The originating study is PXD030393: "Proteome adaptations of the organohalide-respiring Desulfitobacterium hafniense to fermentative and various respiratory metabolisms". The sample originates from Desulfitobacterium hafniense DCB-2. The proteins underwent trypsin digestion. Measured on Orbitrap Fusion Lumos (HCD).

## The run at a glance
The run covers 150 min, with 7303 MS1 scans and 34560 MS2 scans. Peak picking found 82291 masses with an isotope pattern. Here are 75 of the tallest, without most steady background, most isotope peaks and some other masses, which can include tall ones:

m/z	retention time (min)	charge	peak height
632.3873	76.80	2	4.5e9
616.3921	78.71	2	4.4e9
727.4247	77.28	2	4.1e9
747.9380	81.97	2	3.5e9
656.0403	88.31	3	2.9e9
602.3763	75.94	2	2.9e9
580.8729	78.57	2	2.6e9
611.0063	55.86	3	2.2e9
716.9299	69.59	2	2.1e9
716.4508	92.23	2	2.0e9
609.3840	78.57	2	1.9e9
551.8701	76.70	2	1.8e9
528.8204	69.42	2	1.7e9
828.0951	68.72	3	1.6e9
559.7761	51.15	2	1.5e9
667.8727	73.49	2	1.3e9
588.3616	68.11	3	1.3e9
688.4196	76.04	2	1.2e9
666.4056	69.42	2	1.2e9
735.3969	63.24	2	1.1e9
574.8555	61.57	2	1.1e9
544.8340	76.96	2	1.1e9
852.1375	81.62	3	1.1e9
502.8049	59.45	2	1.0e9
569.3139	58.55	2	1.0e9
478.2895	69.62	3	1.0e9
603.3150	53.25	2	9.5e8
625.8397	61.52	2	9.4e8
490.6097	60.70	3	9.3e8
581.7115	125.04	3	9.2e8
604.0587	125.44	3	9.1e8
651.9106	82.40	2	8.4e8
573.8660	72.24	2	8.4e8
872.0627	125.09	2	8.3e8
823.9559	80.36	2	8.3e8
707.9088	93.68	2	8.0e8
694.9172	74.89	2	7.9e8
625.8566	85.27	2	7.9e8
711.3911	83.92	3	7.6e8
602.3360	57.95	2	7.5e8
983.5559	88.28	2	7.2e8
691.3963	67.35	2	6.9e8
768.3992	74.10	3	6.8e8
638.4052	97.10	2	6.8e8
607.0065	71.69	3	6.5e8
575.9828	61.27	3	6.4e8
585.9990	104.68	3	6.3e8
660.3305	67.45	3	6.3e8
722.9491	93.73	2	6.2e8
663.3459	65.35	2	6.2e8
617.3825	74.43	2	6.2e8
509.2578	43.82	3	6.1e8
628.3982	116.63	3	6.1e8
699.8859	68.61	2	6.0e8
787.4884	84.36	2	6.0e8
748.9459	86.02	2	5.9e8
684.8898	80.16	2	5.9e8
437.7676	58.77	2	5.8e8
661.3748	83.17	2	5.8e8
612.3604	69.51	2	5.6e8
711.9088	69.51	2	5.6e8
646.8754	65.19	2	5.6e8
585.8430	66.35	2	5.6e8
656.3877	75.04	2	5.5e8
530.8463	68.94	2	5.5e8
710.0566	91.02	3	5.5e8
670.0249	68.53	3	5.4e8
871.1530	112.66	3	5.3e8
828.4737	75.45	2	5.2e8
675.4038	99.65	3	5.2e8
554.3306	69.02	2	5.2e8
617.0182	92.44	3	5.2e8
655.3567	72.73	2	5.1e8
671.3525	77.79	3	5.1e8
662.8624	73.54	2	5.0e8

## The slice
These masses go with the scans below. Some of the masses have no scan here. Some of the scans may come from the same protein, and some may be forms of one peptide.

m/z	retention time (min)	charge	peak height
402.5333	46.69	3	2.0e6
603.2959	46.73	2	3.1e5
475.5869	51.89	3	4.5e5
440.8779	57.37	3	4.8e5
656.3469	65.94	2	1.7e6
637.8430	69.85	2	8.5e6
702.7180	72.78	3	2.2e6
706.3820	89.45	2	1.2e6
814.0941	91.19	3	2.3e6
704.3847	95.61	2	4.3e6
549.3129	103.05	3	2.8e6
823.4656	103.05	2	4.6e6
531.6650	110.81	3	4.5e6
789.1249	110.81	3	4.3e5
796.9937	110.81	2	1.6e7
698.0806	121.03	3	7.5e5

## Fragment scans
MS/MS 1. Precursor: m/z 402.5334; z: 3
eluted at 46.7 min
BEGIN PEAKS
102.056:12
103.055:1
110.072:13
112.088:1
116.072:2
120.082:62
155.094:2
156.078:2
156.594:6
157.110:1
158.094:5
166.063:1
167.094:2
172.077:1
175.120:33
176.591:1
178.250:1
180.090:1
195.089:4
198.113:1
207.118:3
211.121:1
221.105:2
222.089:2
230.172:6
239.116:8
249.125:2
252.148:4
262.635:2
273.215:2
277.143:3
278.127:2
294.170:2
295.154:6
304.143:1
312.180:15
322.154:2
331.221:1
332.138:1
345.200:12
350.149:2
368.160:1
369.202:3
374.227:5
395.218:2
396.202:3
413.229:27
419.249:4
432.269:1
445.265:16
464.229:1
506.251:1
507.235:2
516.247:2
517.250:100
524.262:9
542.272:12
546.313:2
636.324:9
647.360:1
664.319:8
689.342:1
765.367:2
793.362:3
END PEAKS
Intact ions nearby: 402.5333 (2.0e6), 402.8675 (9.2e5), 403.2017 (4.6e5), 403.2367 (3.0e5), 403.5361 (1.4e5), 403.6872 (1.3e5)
Leading candidate: (tmt)-N(deam)GDFETHR
Posterior probability: 99%
Runners-up: n/a
Source protein: Carbonic anhydrase (Dhaf_2660, B8FW74)
What each peak is: imm E = 102.056; imm H = 110.072; imm R-NH3 = 112.088; imm F = 120.082; y2²⁺ = 156.594; y1-H2O = 157.110; y1-NH3 = 158.094; y1 = 175.120; y3-H2O²⁺ = 198.113; y3²⁺ = 207.118; TH-CO internal = 211.121; TH-H2O internal = 221.105; tag ion = 230.172; TH internal = 239.116; y4-H2O²⁺ = 262.635; y2-H2O = 294.170; y2-NH3 = 295.154; y2 = 312.180; b1 = 345.200; ETH-H2O internal = 350.149; ETH internal = 368.160; a2 = 374.227; y3-H2O = 395.218; y3-NH3 = 396.202; y3 = 413.229; b7-H2O²⁺ = 507.235; b3 = 517.250; y4-H2O = 524.262; y4 = 542.272; a4 = 636.324; b4 = 664.319; y5 = 689.342; a5 = 765.367; b5 = 793.362

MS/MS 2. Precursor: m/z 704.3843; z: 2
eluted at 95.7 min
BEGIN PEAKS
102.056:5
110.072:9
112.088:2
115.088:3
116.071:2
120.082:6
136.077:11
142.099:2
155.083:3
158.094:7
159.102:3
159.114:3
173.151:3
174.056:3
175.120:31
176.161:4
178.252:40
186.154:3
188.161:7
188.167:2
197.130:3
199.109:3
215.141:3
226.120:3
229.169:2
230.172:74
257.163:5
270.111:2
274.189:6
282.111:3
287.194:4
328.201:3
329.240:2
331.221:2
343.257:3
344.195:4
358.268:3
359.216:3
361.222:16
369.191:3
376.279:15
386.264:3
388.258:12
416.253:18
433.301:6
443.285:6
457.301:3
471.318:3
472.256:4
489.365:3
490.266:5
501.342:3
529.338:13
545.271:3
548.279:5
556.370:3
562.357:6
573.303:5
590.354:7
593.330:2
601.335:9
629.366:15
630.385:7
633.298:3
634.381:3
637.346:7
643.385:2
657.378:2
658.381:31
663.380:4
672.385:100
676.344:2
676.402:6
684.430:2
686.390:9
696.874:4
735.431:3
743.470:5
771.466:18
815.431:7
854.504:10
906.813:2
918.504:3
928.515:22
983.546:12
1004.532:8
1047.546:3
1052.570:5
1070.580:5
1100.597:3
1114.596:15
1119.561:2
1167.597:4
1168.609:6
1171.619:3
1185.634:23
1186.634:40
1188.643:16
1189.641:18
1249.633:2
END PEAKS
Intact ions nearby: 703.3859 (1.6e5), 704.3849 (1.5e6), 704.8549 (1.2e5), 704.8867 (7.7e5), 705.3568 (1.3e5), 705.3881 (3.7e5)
Leading candidate: (tmt)-WLELM(ox)ESVR
Posterior probability: 99%
Runners-up: n/a
Source protein: Carbonic anhydrase (Dhaf_2660, B8FW74)
What each peak is: imm E = 102.056; imm R-NH3 = 112.088; y1-NH3 = 158.094; y1 = 175.120; tag ion = 230.172; y2-NH3 = 257.163; y2 = 274.189; y3-NH3 = 344.195; y3 = 361.222; a1 = 388.258; b1 = 416.253; y4-H2O = 472.256; y4 = 490.266; a2 = 501.342; b2 = 529.338; y5-CH4SO = 573.303; a3 = 630.385; b3 = 658.381; precursor-CH4SO²⁺ = 672.385; y6-CH4SO = 686.390; a4 = 743.470; b4 = 771.466; y7-CH4SO = 815.431; b5-CH4SO = 854.504; b5 = 918.504; y8-CH4SO = 928.515; b6-CH4SO = 983.546; b6 = 1047.546; b7-CH4SO = 1070.580

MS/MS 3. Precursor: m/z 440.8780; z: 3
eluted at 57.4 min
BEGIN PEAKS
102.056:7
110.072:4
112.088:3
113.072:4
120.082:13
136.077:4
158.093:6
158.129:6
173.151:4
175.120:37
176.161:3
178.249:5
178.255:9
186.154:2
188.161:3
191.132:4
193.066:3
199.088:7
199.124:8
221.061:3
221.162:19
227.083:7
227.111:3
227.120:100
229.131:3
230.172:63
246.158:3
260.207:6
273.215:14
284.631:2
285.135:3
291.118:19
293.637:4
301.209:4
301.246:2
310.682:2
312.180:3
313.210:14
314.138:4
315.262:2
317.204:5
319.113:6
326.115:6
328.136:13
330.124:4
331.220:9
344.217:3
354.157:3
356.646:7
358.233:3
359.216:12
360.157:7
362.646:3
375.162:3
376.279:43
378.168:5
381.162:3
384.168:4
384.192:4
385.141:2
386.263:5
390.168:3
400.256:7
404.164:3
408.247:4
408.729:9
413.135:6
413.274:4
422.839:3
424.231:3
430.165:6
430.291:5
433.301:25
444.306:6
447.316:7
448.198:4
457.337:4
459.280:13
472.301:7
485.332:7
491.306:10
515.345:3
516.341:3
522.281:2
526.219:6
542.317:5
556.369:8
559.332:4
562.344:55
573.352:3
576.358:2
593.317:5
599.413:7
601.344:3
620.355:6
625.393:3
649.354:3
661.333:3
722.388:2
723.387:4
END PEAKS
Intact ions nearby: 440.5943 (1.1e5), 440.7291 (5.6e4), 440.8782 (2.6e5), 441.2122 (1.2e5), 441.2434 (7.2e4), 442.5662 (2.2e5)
Leading candidate: no confident match

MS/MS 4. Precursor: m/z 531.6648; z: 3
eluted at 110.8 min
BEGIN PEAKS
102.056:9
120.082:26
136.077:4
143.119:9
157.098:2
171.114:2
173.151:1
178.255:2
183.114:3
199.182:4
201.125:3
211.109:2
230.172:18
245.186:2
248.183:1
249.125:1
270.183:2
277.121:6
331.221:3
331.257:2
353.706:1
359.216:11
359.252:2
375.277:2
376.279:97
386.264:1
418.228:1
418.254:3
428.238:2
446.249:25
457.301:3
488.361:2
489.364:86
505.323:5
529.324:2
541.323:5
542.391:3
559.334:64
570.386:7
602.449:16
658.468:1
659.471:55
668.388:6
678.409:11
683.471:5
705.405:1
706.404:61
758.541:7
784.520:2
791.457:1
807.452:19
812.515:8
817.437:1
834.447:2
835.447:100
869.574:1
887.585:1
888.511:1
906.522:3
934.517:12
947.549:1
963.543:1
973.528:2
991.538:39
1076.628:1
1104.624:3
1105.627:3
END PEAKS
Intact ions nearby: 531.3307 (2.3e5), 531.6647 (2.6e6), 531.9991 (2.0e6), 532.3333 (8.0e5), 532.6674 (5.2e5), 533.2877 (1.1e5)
Leading candidate: (tmt)-LGGILEIYEK(tmt)
Posterior probability: 99%
Runners-up: n/a
Source protein: succinate dehydrogenase (Dhaf_0744, B8FW22)
What each peak is: imm E = 102.056; imm Y = 136.077; tag ion = 230.172; y1-NH3 = 359.252; y1 = 376.279; b3 = 457.301; y2 = 505.323; a4 = 542.391; b4 = 570.386; y3 = 668.388; b5 = 683.471; a6 = 784.520; b6 = 812.515

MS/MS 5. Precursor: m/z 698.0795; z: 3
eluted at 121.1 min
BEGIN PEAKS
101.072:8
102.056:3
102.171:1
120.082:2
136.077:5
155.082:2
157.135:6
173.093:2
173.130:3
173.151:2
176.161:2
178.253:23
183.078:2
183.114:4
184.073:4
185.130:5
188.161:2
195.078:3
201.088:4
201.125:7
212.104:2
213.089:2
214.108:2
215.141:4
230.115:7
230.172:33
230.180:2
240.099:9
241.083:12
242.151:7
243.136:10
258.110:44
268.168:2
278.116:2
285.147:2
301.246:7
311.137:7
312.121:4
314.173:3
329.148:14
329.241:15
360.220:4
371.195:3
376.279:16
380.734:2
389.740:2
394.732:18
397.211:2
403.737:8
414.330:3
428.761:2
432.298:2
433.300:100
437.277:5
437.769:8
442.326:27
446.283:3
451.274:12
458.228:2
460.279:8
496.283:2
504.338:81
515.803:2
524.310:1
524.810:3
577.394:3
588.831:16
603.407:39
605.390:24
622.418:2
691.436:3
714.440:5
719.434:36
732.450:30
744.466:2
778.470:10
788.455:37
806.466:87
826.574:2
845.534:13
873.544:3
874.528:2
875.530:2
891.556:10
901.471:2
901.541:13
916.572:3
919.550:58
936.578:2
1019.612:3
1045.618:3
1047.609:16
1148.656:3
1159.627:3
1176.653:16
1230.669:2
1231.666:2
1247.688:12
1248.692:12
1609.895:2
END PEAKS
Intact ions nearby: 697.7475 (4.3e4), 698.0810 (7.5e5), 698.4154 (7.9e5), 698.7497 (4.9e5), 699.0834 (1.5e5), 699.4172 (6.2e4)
Leading candidate: (tmt)-VLYNSIQEAIEVAGK(tmt)
Posterior probability: 99%
Runners-up: n/a
Source protein: PAS modulated sigma54 specific transcriptional regulator, Fis family (Dhaf_2971, B8FYS1)
What each peak is: imm Q = 101.072; imm E = 102.056; imm Y = 136.077; AI-CO internal = 157.135; EA-CO internal = 173.093; SI-CO internal = 173.130; EA-H2O internal = 183.078; SI-H2O internal = 183.114; AI internal = 185.130; EA internal = 201.088; SI internal = 201.125; IE-CO internal = 215.141; QE-CO internal = 230.115; tag ion = 230.172; QE-H2O internal = 240.099; IQ internal = 242.151; IE internal = 243.136; QE internal = 258.110; YN internal = 278.116; a1 = 301.246; QEA-H2O internal = 311.137; EAI internal = 314.173; QEA internal = 329.148; b1 = 329.241; IQE internal = 371.195; y1 = 376.279; a2 = 414.330; y2 = 433.300; b2 = 442.326; SIQE internal = 458.228; y3 = 504.338; a3 = 577.394; y4 = 603.407; b3 = 605.390; a4 = 691.436; y5-H2O = 714.440; b4 = 719.434; y5 = 732.450; a5 = 778.470; b5-H2O = 788.455; b5 = 806.466; y6 = 845.534; a6 = 891.556; b6-H2O = 901.541; y7 = 916.572; b6 = 919.550; a7 = 1019.612; y8 = 1045.618; b7 = 1047.609; a8 = 1148.656; b8-NH3 = 1159.627; b8 = 1176.653; b9-NH3 = 1230.669; b9-NH3 isotope = 1231.666; b9 = 1247.688; b9 isotope = 1248.692

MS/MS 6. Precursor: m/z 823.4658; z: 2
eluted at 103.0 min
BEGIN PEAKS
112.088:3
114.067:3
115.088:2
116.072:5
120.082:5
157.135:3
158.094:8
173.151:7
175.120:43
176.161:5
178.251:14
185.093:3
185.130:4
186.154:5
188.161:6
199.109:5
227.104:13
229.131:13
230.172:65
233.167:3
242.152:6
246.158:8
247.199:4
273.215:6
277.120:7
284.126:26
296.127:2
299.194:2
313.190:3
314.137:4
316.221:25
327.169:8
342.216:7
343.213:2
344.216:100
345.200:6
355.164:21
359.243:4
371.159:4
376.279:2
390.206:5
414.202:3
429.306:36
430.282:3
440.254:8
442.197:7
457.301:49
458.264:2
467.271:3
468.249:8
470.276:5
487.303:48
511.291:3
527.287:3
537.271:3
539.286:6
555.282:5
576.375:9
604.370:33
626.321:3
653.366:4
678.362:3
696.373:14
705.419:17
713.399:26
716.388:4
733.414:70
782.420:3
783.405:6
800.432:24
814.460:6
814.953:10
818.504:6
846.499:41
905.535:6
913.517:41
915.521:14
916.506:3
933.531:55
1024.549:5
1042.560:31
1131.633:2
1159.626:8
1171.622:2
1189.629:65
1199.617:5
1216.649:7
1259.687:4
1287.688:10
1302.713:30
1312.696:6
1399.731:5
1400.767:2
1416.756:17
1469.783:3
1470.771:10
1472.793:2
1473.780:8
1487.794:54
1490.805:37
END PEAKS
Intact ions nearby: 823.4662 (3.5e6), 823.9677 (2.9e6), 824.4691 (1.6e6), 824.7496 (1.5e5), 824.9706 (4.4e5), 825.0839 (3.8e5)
Leading candidate: (tmt)-NIFELSPEGALAR
Posterior probability: 99%
Runners-up: n/a
Source protein: PAS modulated sigma54 specific transcriptional regulator, Fis family (Dhaf_2971, B8FYS1)
What each peak is: imm R-NH3 = 112.088; imm F = 120.082; AL-CO internal = 157.135; y1-NH3 = 158.094; y1 = 175.120; SP internal = 185.093; AL internal = 185.130; PE-CO internal = 199.109; PE internal = 227.104; y2-NH3 = 229.131; tag ion = 230.172; GAL internal = 242.152; y2 = 246.158; FE internal = 277.120; PEG internal = 284.126; SPE-H2O internal = 296.127; GALA internal = 313.190; SPE internal = 314.137; a1 = 316.221; y3-NH3 = 342.216; b1 = 344.216; PEGA internal = 355.164; y3 = 359.243; SPEG internal = 371.159; IFE internal = 390.206; a2 = 429.306; y4 = 430.282; b2 = 457.301; PEGAL internal = 468.249; y5-NH3 = 470.276; y5 = 487.303; PEGALA internal = 539.286; a3 = 576.375; b3 = 604.370; y7-NH3 = 696.373; a4 = 705.419; y7 = 713.399; b4-NH3 = 716.388; b4 = 733.414; y8-H2O = 782.420; y8-NH3 = 783.405; y8 = 800.432; precursor-H2O²⁺ = 814.460; precursor-NH3²⁺ = 814.953; a5 = 818.504; b5 = 846.499; a6 = 905.535; y9 = 913.517; b6-H2O = 915.521; b6-NH3 = 916.506; b6 = 933.531; y10-H2O = 1024.549; y10 = 1042.560; a8 = 1131.633; b8 = 1159.626; y11-H2O = 1171.622; y11 = 1189.629; b9-NH3 = 1199.617; b9 = 1216.649; a10 = 1259.687; b10 = 1287.688; y12 = 1302.713; b11 = 1400.767

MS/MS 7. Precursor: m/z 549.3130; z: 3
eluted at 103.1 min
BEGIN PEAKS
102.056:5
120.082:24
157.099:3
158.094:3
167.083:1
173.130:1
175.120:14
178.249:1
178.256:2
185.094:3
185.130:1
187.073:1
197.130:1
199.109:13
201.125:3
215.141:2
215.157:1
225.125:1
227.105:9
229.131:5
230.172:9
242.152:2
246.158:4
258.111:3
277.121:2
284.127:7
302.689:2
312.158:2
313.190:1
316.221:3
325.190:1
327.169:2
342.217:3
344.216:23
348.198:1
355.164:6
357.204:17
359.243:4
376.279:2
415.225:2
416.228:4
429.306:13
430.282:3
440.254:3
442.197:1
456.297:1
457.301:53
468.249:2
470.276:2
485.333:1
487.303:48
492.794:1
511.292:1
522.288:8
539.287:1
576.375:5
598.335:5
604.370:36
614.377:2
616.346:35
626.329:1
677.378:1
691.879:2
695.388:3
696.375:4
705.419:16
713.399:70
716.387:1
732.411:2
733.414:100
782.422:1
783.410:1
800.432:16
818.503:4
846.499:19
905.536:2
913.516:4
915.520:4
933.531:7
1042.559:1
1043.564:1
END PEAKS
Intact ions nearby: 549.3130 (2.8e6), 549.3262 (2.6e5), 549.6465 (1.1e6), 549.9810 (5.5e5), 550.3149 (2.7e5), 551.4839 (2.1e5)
The same neutral mass as scan 6, in a different charge state and at about the same time. Shared peaks include that scan's y2, y3, y4, y5, y7, y8, y9 and y10.
Leading candidate: (tmt)-NIFELSPEGALAR
Posterior probability: 99%
Runners-up: n/a
Source protein: PAS modulated sigma54 specific transcriptional regulator, Fis family (Dhaf_2971, B8FYS1)
What each peak is: imm E = 102.056; imm F = 120.082; SP-CO internal = 157.099; y1-NH3 = 158.094; SP-H2O internal = 167.083; LS-CO internal = 173.130; y1 = 175.120; SP internal = 185.094; AL internal = 185.130; EG internal = 187.073; PE-CO internal = 199.109; LS internal = 201.125; PE internal = 227.105; y2-NH3 = 229.131; tag ion = 230.172; GAL internal = 242.152; y2 = 246.158; EGA internal = 258.111; FE internal = 277.121; PEG internal = 284.127; GALA internal = 313.190; a1 = 316.221; y3-NH3 = 342.217; b1 = 344.216; y7-H2O²⁺ = 348.198; PEGA internal = 355.164; y7²⁺ = 357.204; y3 = 359.243; a2 = 429.306; y4 = 430.282; b2 = 457.301; PEGAL internal = 468.249; y5-NH3 = 470.276; y5 = 487.303; PEGALA internal = 539.287; a3 = 576.375; y6-H2O = 598.335; b3 = 604.370; y6 = 616.346; y7-H2O = 695.388; y7-NH3 = 696.375; a4 = 705.419; y7 = 713.399; b4-NH3 = 716.387; b4 = 733.414; y8-H2O = 782.422; y8-NH3 = 783.410; y8 = 800.432; a5 = 818.503; b5 = 846.499; a6 = 905.536; y9 = 913.516; b6-H2O = 915.520; b6 = 933.531; y10 = 1042.559; y10 isotope = 1043.564

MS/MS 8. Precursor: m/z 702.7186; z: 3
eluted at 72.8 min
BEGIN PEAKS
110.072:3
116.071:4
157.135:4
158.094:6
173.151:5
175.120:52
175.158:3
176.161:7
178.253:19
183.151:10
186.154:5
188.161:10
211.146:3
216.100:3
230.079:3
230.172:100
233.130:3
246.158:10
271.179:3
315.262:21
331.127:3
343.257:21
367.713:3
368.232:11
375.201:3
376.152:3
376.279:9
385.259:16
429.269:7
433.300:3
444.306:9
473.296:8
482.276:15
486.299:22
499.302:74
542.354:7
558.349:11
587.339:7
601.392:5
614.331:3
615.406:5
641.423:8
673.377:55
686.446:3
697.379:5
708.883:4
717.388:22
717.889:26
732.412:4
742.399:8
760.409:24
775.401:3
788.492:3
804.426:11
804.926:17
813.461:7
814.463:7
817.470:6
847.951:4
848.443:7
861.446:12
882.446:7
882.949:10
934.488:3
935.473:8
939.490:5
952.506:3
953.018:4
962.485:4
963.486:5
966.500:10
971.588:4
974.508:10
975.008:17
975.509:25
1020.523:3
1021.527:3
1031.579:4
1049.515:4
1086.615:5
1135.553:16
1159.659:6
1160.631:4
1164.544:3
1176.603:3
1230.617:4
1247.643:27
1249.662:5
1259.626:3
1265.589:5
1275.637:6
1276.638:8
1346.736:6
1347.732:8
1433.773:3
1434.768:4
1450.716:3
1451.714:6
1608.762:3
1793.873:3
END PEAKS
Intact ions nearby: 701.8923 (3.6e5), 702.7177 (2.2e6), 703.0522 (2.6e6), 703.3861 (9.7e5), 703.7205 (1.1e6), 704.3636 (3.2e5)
Leading candidate: (tmt)-ITNDSPYDK(tmt)DNPIR
Posterior probability: 99%
Runners-up: n/a
Source protein: DUF1905 domain-containing protein (Dhaf_2322, B8FTB9)
What each peak is: y1-NH3 = 158.094; y1 = 175.120; PI-CO internal = 183.151; PI internal = 211.146; TN internal = 216.100; ND internal = 230.079; tag ion = 230.172; y2-NH3 = 271.179; a1 = 315.262; TND internal = 331.127; b1 = 343.257; y3-NH3 = 368.232; PYD internal = 376.152; y3 = 385.259; b2 = 444.306; DK(tmt) internal = 473.296; y4-NH3 = 482.276; y6²⁺ = 486.299; y4 = 499.302; b3 = 558.349; K(tmt)DN internal = 587.339; y5 = 614.331; b4 = 673.377; y10²⁺ = 717.388; y10²⁺ isotope = 717.889; a5 = 732.412; b5-H2O = 742.399; b5 = 760.409; b10²⁺ = 804.426; b10²⁺ isotope = 804.926; PYDK(tmt)D internal = 848.443; b11²⁺ = 861.446; y13²⁺ = 882.446; y13²⁺ isotope = 882.949; PYDK(tmt)DN internal = 962.485; PYDK(tmt)DN internal isotope = 963.486; y6 = 971.588; b7 = 1020.523; b7 isotope = 1021.527; y7 = 1086.615; b8 = 1135.553; y9 = 1346.736; y9 isotope = 1347.732; y10 = 1433.773; y10 isotope = 1434.768

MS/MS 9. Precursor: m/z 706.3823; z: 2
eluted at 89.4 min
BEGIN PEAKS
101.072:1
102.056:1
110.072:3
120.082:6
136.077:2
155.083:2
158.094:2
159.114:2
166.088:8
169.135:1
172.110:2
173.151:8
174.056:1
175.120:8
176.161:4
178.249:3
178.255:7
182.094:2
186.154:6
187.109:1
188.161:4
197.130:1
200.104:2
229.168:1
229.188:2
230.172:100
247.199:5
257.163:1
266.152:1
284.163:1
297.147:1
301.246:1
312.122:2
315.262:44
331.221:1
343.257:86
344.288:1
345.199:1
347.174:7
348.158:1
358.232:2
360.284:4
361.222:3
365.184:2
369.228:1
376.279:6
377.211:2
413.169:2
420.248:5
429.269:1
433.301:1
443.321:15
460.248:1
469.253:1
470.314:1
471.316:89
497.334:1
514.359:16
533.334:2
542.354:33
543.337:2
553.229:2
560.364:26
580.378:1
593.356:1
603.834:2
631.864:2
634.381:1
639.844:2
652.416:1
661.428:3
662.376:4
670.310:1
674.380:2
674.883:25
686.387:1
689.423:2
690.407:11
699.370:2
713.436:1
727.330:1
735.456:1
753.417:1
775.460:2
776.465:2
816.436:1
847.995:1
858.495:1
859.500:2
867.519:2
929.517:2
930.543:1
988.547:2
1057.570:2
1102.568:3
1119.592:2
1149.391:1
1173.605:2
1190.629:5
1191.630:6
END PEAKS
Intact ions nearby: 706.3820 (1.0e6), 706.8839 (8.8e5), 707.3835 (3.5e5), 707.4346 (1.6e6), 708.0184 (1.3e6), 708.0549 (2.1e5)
Leading candidate: (tmt)-W(kyn)LELM(ox)ESVR
Posterior probability: 40%
Runners-up: other 60%
Source protein: Carbonic anhydrase (Dhaf_2660, B8FW74), if the peptide is right
What each peak is: imm E = 102.056; y1-NH3 = 158.094; y1 = 175.120; tag ion = 230.172; y2-NH3 = 257.163; y3 = 361.222; b1 = 420.248; b2 = 533.334; a3 = 634.381; b3 = 662.376; precursor-CH4SO²⁺ = 674.380; y6-CH4SO = 686.387; b4 = 775.460; b5-CH4SO = 858.495

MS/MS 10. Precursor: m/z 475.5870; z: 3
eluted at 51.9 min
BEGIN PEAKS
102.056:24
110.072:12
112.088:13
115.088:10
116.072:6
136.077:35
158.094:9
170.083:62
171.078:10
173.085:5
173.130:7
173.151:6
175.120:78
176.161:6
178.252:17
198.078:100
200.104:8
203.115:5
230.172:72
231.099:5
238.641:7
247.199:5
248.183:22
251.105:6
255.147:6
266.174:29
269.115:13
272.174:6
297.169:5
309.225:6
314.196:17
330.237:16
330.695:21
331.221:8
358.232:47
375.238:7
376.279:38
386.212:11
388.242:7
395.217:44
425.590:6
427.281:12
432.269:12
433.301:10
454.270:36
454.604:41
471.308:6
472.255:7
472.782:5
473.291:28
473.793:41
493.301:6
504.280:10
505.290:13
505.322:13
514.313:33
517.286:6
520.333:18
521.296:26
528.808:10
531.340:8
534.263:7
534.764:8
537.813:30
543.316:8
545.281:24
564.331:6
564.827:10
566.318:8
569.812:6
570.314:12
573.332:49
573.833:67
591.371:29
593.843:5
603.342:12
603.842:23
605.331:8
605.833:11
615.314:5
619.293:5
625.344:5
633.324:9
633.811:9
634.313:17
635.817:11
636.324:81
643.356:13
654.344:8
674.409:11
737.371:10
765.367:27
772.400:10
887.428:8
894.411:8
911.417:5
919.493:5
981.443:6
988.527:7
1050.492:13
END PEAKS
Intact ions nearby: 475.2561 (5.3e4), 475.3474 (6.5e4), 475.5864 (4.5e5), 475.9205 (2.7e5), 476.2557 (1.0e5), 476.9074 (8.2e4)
Leading candidate: (tmt)-QYDEESLRR
Posterior probability: 99%
Runners-up: n/a
Source protein: Transcriptional regulator, MerR family (Dhaf_2824, B8FXC9)
What each peak is: imm E = 102.056; imm R-NH3 = 112.088; imm Y = 136.077; y1-NH3 = 158.094; y1 = 175.120; tag ion = 230.172; y4²⁺ = 266.174; y2-NH3 = 314.196; a1 = 330.237; y5²⁺ = 330.695; y2 = 331.221; b1 = 358.232; y6-H2O²⁺ = 386.212; y6²⁺ = 395.217; y3-NH3 = 427.281; a2 = 493.301; y4-NH3 = 514.313; b2 = 521.296; y4 = 531.340; y8²⁺ = 534.263; y8²⁺ isotope = 534.764; b3-NH3 = 619.293; b3 = 636.324; y5-NH3 = 643.356; a4 = 737.371; b4 = 765.367; y6-NH3 = 772.400; y7-NH3 = 887.428; b5 = 894.411; b6 = 981.443; y8-NH3 = 1050.492

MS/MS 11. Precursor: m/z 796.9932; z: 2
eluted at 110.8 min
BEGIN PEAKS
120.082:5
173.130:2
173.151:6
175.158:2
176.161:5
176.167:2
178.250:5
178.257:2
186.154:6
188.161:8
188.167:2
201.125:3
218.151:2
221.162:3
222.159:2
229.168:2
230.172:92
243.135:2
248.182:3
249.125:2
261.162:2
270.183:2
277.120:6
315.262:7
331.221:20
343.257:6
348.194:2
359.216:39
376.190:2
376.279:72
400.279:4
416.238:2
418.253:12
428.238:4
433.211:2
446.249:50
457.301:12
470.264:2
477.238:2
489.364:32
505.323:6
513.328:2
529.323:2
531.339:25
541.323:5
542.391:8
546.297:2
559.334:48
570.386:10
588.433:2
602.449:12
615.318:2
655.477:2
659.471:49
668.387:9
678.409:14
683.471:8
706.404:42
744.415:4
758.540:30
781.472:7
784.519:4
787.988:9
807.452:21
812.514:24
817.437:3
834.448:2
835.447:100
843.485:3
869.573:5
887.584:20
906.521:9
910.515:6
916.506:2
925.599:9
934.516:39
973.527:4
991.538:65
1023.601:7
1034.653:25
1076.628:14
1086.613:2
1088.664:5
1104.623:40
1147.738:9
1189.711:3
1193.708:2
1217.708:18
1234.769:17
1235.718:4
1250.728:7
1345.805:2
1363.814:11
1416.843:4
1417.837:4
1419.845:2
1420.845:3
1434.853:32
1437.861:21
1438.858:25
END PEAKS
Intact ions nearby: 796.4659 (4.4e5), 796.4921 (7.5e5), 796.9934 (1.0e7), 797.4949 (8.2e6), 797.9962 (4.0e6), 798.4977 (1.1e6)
The same neutral mass as scan 4, in a different charge state and at about the same time. Shared peaks include scan 4's b3, b4, b5, b6, y1, y2 and y3.
Leading candidate: (tmt)-LGGILEIYEK(tmt)
Posterior probability: 99%
Runners-up: n/a
Source protein: succinate dehydrogenase (Dhaf_0744, B8FW22)
What each peak is: tag ion = 230.172; a1 = 315.262; b1 = 343.257; y1 = 376.279; b2 = 400.279; b3 = 457.301; y2 = 505.323; a4 = 542.391; b4 = 570.386; a5 = 655.477; y3 = 668.387; b5 = 683.471; y4 = 781.472; a6 = 784.519; precursor-H2O²⁺ = 787.988; b6 = 812.514; y5 = 910.515; b7 = 925.599; y6 = 1023.601; b8 = 1088.664; a9 = 1189.711; y8 = 1193.708; b9 = 1217.708; y9 = 1250.728

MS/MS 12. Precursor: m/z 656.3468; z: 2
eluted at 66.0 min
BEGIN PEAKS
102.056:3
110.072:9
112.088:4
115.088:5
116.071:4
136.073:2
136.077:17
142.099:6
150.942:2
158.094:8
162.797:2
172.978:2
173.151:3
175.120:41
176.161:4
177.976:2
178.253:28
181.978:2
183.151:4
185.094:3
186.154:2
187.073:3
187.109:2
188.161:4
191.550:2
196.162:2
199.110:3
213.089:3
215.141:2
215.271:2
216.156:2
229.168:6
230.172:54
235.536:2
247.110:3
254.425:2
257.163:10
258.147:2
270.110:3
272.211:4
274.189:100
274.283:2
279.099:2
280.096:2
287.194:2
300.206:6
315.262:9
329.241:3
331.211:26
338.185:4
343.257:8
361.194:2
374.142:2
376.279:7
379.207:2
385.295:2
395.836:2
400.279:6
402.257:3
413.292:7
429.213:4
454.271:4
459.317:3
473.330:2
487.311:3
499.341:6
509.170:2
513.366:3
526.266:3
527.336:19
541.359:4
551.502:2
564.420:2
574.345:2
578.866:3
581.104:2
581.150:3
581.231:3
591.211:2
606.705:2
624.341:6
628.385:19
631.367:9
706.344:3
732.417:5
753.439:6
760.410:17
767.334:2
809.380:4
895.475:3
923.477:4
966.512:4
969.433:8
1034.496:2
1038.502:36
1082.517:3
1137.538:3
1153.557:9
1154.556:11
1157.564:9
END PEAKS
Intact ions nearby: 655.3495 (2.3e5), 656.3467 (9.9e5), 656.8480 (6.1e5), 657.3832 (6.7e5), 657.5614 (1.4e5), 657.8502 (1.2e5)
Leading candidate: (tmt)-LGSSGEYDVR
Posterior probability: 99%
Runners-up: n/a
Source protein: DUF1905 domain-containing protein (Dhaf_2322, B8FTB9)
What each peak is: imm E = 102.056; imm R-NH3 = 112.088; imm Y = 136.077; y1-NH3 = 158.094; y1 = 175.120; GE internal = 187.073; tag ion = 230.172; y2-NH3 = 257.163; y2 = 274.189; YD internal = 279.099; a1 = 315.262; b1 = 343.257; b2 = 400.279; a3 = 459.317; b3 = 487.311; b4 = 574.345; b5 = 631.367; a6 = 732.417; b6 = 760.410; a7 = 895.475; b7 = 923.477; y9 = 969.433; b8 = 1038.502

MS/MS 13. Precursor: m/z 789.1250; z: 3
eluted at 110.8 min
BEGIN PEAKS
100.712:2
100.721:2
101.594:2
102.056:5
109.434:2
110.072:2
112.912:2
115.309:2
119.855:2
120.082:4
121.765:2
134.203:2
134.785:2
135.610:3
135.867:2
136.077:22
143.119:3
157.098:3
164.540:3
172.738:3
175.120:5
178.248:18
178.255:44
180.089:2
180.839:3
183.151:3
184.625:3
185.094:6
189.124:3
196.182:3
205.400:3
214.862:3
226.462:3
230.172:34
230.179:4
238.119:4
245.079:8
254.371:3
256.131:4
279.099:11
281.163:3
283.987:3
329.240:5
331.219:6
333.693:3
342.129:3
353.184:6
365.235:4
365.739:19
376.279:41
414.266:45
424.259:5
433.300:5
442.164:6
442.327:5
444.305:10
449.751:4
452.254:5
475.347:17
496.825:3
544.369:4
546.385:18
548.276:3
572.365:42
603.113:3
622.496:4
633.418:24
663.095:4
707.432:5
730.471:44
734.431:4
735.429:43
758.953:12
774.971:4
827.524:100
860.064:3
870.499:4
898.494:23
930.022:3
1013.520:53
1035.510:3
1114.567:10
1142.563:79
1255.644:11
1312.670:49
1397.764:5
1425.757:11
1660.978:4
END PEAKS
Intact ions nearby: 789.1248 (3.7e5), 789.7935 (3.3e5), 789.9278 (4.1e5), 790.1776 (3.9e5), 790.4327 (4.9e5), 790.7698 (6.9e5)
Leading candidate: (tmt)-TLQYYDEIGLLPPSAVK(tmt)
Posterior probability: 99%
Runners-up: n/a
Source protein: Transcriptional regulator, MerR family (Dhaf_2824, B8FXC9)
What each peak is: imm E = 102.056; imm Y = 136.077; PS-CO internal = 157.098; PS internal = 185.094; tag ion = 230.172; PSA-H2O internal = 238.119; DE internal = 245.079; PSA internal = 256.131; YD internal = 279.099; b1 = 331.219; PPSA internal = 353.184; y5²⁺ = 365.739; y1 = 376.279; y6²⁺ = 414.266; YYD internal = 442.164; b2 = 444.305; PPSAV internal = 452.254; y2 = 475.347; a3 = 544.369; y3 = 546.385; b3 = 572.365; y4 = 633.418; a4 = 707.432; y5 = 730.471; b4 = 735.429; y6 = 827.524; a5 = 870.499; b5 = 898.494; b6 = 1013.520; a7 = 1114.567; b7 = 1142.563; b8 = 1255.644; b9 = 1312.670; a10 = 1397.764; b10 = 1425.757

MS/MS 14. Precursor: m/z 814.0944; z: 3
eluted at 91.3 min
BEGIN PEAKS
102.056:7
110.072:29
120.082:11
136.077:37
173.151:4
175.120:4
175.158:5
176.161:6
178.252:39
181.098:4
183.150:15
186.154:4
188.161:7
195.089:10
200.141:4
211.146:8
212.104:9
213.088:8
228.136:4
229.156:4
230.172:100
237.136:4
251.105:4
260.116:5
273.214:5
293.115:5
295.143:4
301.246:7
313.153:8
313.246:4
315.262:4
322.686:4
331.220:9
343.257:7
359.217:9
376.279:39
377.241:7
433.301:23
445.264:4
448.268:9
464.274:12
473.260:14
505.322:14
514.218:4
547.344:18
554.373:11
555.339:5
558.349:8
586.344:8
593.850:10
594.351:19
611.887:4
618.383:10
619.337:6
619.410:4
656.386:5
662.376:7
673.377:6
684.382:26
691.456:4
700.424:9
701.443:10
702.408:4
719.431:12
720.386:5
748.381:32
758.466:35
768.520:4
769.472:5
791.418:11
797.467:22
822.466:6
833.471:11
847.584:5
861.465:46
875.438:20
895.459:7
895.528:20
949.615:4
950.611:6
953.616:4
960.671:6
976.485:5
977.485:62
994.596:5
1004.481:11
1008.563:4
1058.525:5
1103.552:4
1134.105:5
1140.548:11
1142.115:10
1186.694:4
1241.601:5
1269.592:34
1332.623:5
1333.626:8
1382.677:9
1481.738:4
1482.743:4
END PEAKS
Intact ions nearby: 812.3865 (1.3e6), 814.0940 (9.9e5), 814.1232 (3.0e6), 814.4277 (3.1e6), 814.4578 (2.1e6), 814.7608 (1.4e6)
Leading candidate: (tmt)-FSPTEADYEIVHGM(ox)IEK(tmt)
Posterior probability: 99%
Runners-up: n/a
Source protein: ABC transporter related (Dhaf_0345, B8G1N9)
What each peak is: imm E = 102.056; imm H = 110.072; imm F = 120.082; imm Y = 136.077; tag ion = 230.172; y1 = 376.279; b1 = 377.241; b2 = 464.274; y2 = 505.322; PTEAD internal = 514.218; y8²⁺ = 586.344; b4 = 662.376; y4-CH4SO = 701.443; y5-CH4SO = 758.466; b5 = 791.418; y5 = 822.466; y6-CH4SO = 895.528; b7 = 977.485; y7-CH4SO = 994.596; b8 = 1140.548; a9 = 1241.601; b9 = 1269.592; b10 = 1382.677; b11 = 1481.738; b11 isotope = 1482.743

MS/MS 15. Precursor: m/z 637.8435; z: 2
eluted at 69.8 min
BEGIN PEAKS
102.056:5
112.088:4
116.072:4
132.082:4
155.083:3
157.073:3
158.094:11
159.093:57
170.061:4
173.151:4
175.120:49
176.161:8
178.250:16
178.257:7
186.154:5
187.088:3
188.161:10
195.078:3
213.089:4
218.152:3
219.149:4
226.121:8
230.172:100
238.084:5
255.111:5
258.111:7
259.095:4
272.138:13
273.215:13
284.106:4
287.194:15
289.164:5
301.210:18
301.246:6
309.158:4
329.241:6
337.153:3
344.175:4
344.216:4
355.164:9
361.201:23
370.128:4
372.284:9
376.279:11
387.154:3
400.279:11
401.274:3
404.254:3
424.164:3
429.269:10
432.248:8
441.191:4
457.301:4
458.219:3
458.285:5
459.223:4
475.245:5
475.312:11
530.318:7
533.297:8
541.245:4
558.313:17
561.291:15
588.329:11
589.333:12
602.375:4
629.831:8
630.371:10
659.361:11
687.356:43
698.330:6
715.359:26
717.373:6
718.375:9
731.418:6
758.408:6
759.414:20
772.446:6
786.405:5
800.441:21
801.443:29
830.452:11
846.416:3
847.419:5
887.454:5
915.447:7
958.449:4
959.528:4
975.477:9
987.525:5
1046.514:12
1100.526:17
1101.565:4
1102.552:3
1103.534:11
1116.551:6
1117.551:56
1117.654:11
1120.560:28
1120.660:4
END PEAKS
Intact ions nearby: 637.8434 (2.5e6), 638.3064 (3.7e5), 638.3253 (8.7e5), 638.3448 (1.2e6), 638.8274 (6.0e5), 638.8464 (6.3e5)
Leading candidate: (tmt)-AQEELWNR
Posterior probability: 99%
Runners-up: n/a
Source protein: succinate dehydrogenase (Dhaf_0744, B8FW22)
What each peak is: imm E = 102.056; imm R-NH3 = 112.088; y1-NH3 = 158.094; imm W = 159.093; y1 = 175.120; tag ion = 230.172; y2-NH3 = 272.138; a1 = 273.215; y2 = 289.164; b1 = 301.210; QEE internal = 387.154; a2 = 401.274; b2 = 429.269; y3-NH3 = 458.219; y3 = 475.245; a3 = 530.318; b3 = 558.313; y4 = 588.329; a4 = 659.361; b4 = 687.356; y5 = 717.373; a5 = 772.446; b5 = 800.441; y6 = 846.416

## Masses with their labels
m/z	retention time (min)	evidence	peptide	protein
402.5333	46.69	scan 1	(tmt)-N(deam)GDFETHR	Carbonic anhydrase (B8FW74)
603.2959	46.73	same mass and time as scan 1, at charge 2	(tmt)-N(deam)GDFETHR	Carbonic anhydrase (B8FW74)
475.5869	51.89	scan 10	(tmt)-QYDEESLRR	Transcriptional regulator, MerR family (B8FXC9)
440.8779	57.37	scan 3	unlabelled	-
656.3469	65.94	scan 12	(tmt)-LGSSGEYDVR	DUF1905 domain-containing protein (B8FTB9)
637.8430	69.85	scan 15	(tmt)-AQEELWNR	succinate dehydrogenase (B8FW22)
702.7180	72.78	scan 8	(tmt)-ITNDSPYDK(tmt)DNPIR	DUF1905 domain-containing protein (B8FTB9)
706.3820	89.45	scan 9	(tmt)-W(kyn)LELM(ox)ESVR (only a guess)	Carbonic anhydrase (B8FW74), if the peptide is right
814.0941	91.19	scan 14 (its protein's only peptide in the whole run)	(tmt)-FSPTEADYEIVHGM(ox)IEK(tmt)	ABC transporter related (B8G1N9) (rests on one peptide)
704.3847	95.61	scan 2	(tmt)-WLELM(ox)ESVR	Carbonic anhydrase (B8FW74)
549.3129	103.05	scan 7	(tmt)-NIFELSPEGALAR	PAS modulated sigma54 specific transcriptional regulator, Fis family (B8FYS1)
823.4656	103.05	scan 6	(tmt)-NIFELSPEGALAR	PAS modulated sigma54 specific transcriptional regulator, Fis family (B8FYS1)
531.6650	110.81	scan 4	(tmt)-LGGILEIYEK(tmt)	succinate dehydrogenase (B8FW22)
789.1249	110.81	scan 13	(tmt)-TLQYYDEIGLLPPSAVK(tmt)	Transcriptional regulator, MerR family (B8FXC9)
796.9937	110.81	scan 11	(tmt)-LGGILEIYEK(tmt)	succinate dehydrogenase (B8FW22)
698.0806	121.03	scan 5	(tmt)-VLYNSIQEAIEVAGK(tmt)	PAS modulated sigma54 specific transcriptional regulator, Fis family (B8FYS1)

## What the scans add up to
- Scans 1 and 2: 2 peptides of Carbonic anhydrase (Dhaf_2660, B8FW74). These scans cover residues 15-22 and 127-135 of its 213 residues. Scan 9 may belong here too.
- Scans 4, 11 and 15: 2 peptides of succinate dehydrogenase (Dhaf_0744, B8FW22). These scans cover residues 322-331 and 428-435 of its 578 residues.
- Scans 5, 6 and 7: 2 peptides of PAS modulated sigma54 specific transcriptional regulator, Fis family (Dhaf_2971, B8FYS1). These scans cover residues 22-36 and 62-74 of its 465 residues.
- Scans 8 and 12: 2 peptides of DUF1905 domain-containing protein (Dhaf_2322, B8FTB9). These scans cover residues 75-84 and 94-107 of its 231 residues.
- Scans 10 and 13: 2 peptides of Transcriptional regulator, MerR family (Dhaf_2824, B8FXC9). These scans cover residues 17-33 and 39-47 of its 251 residues.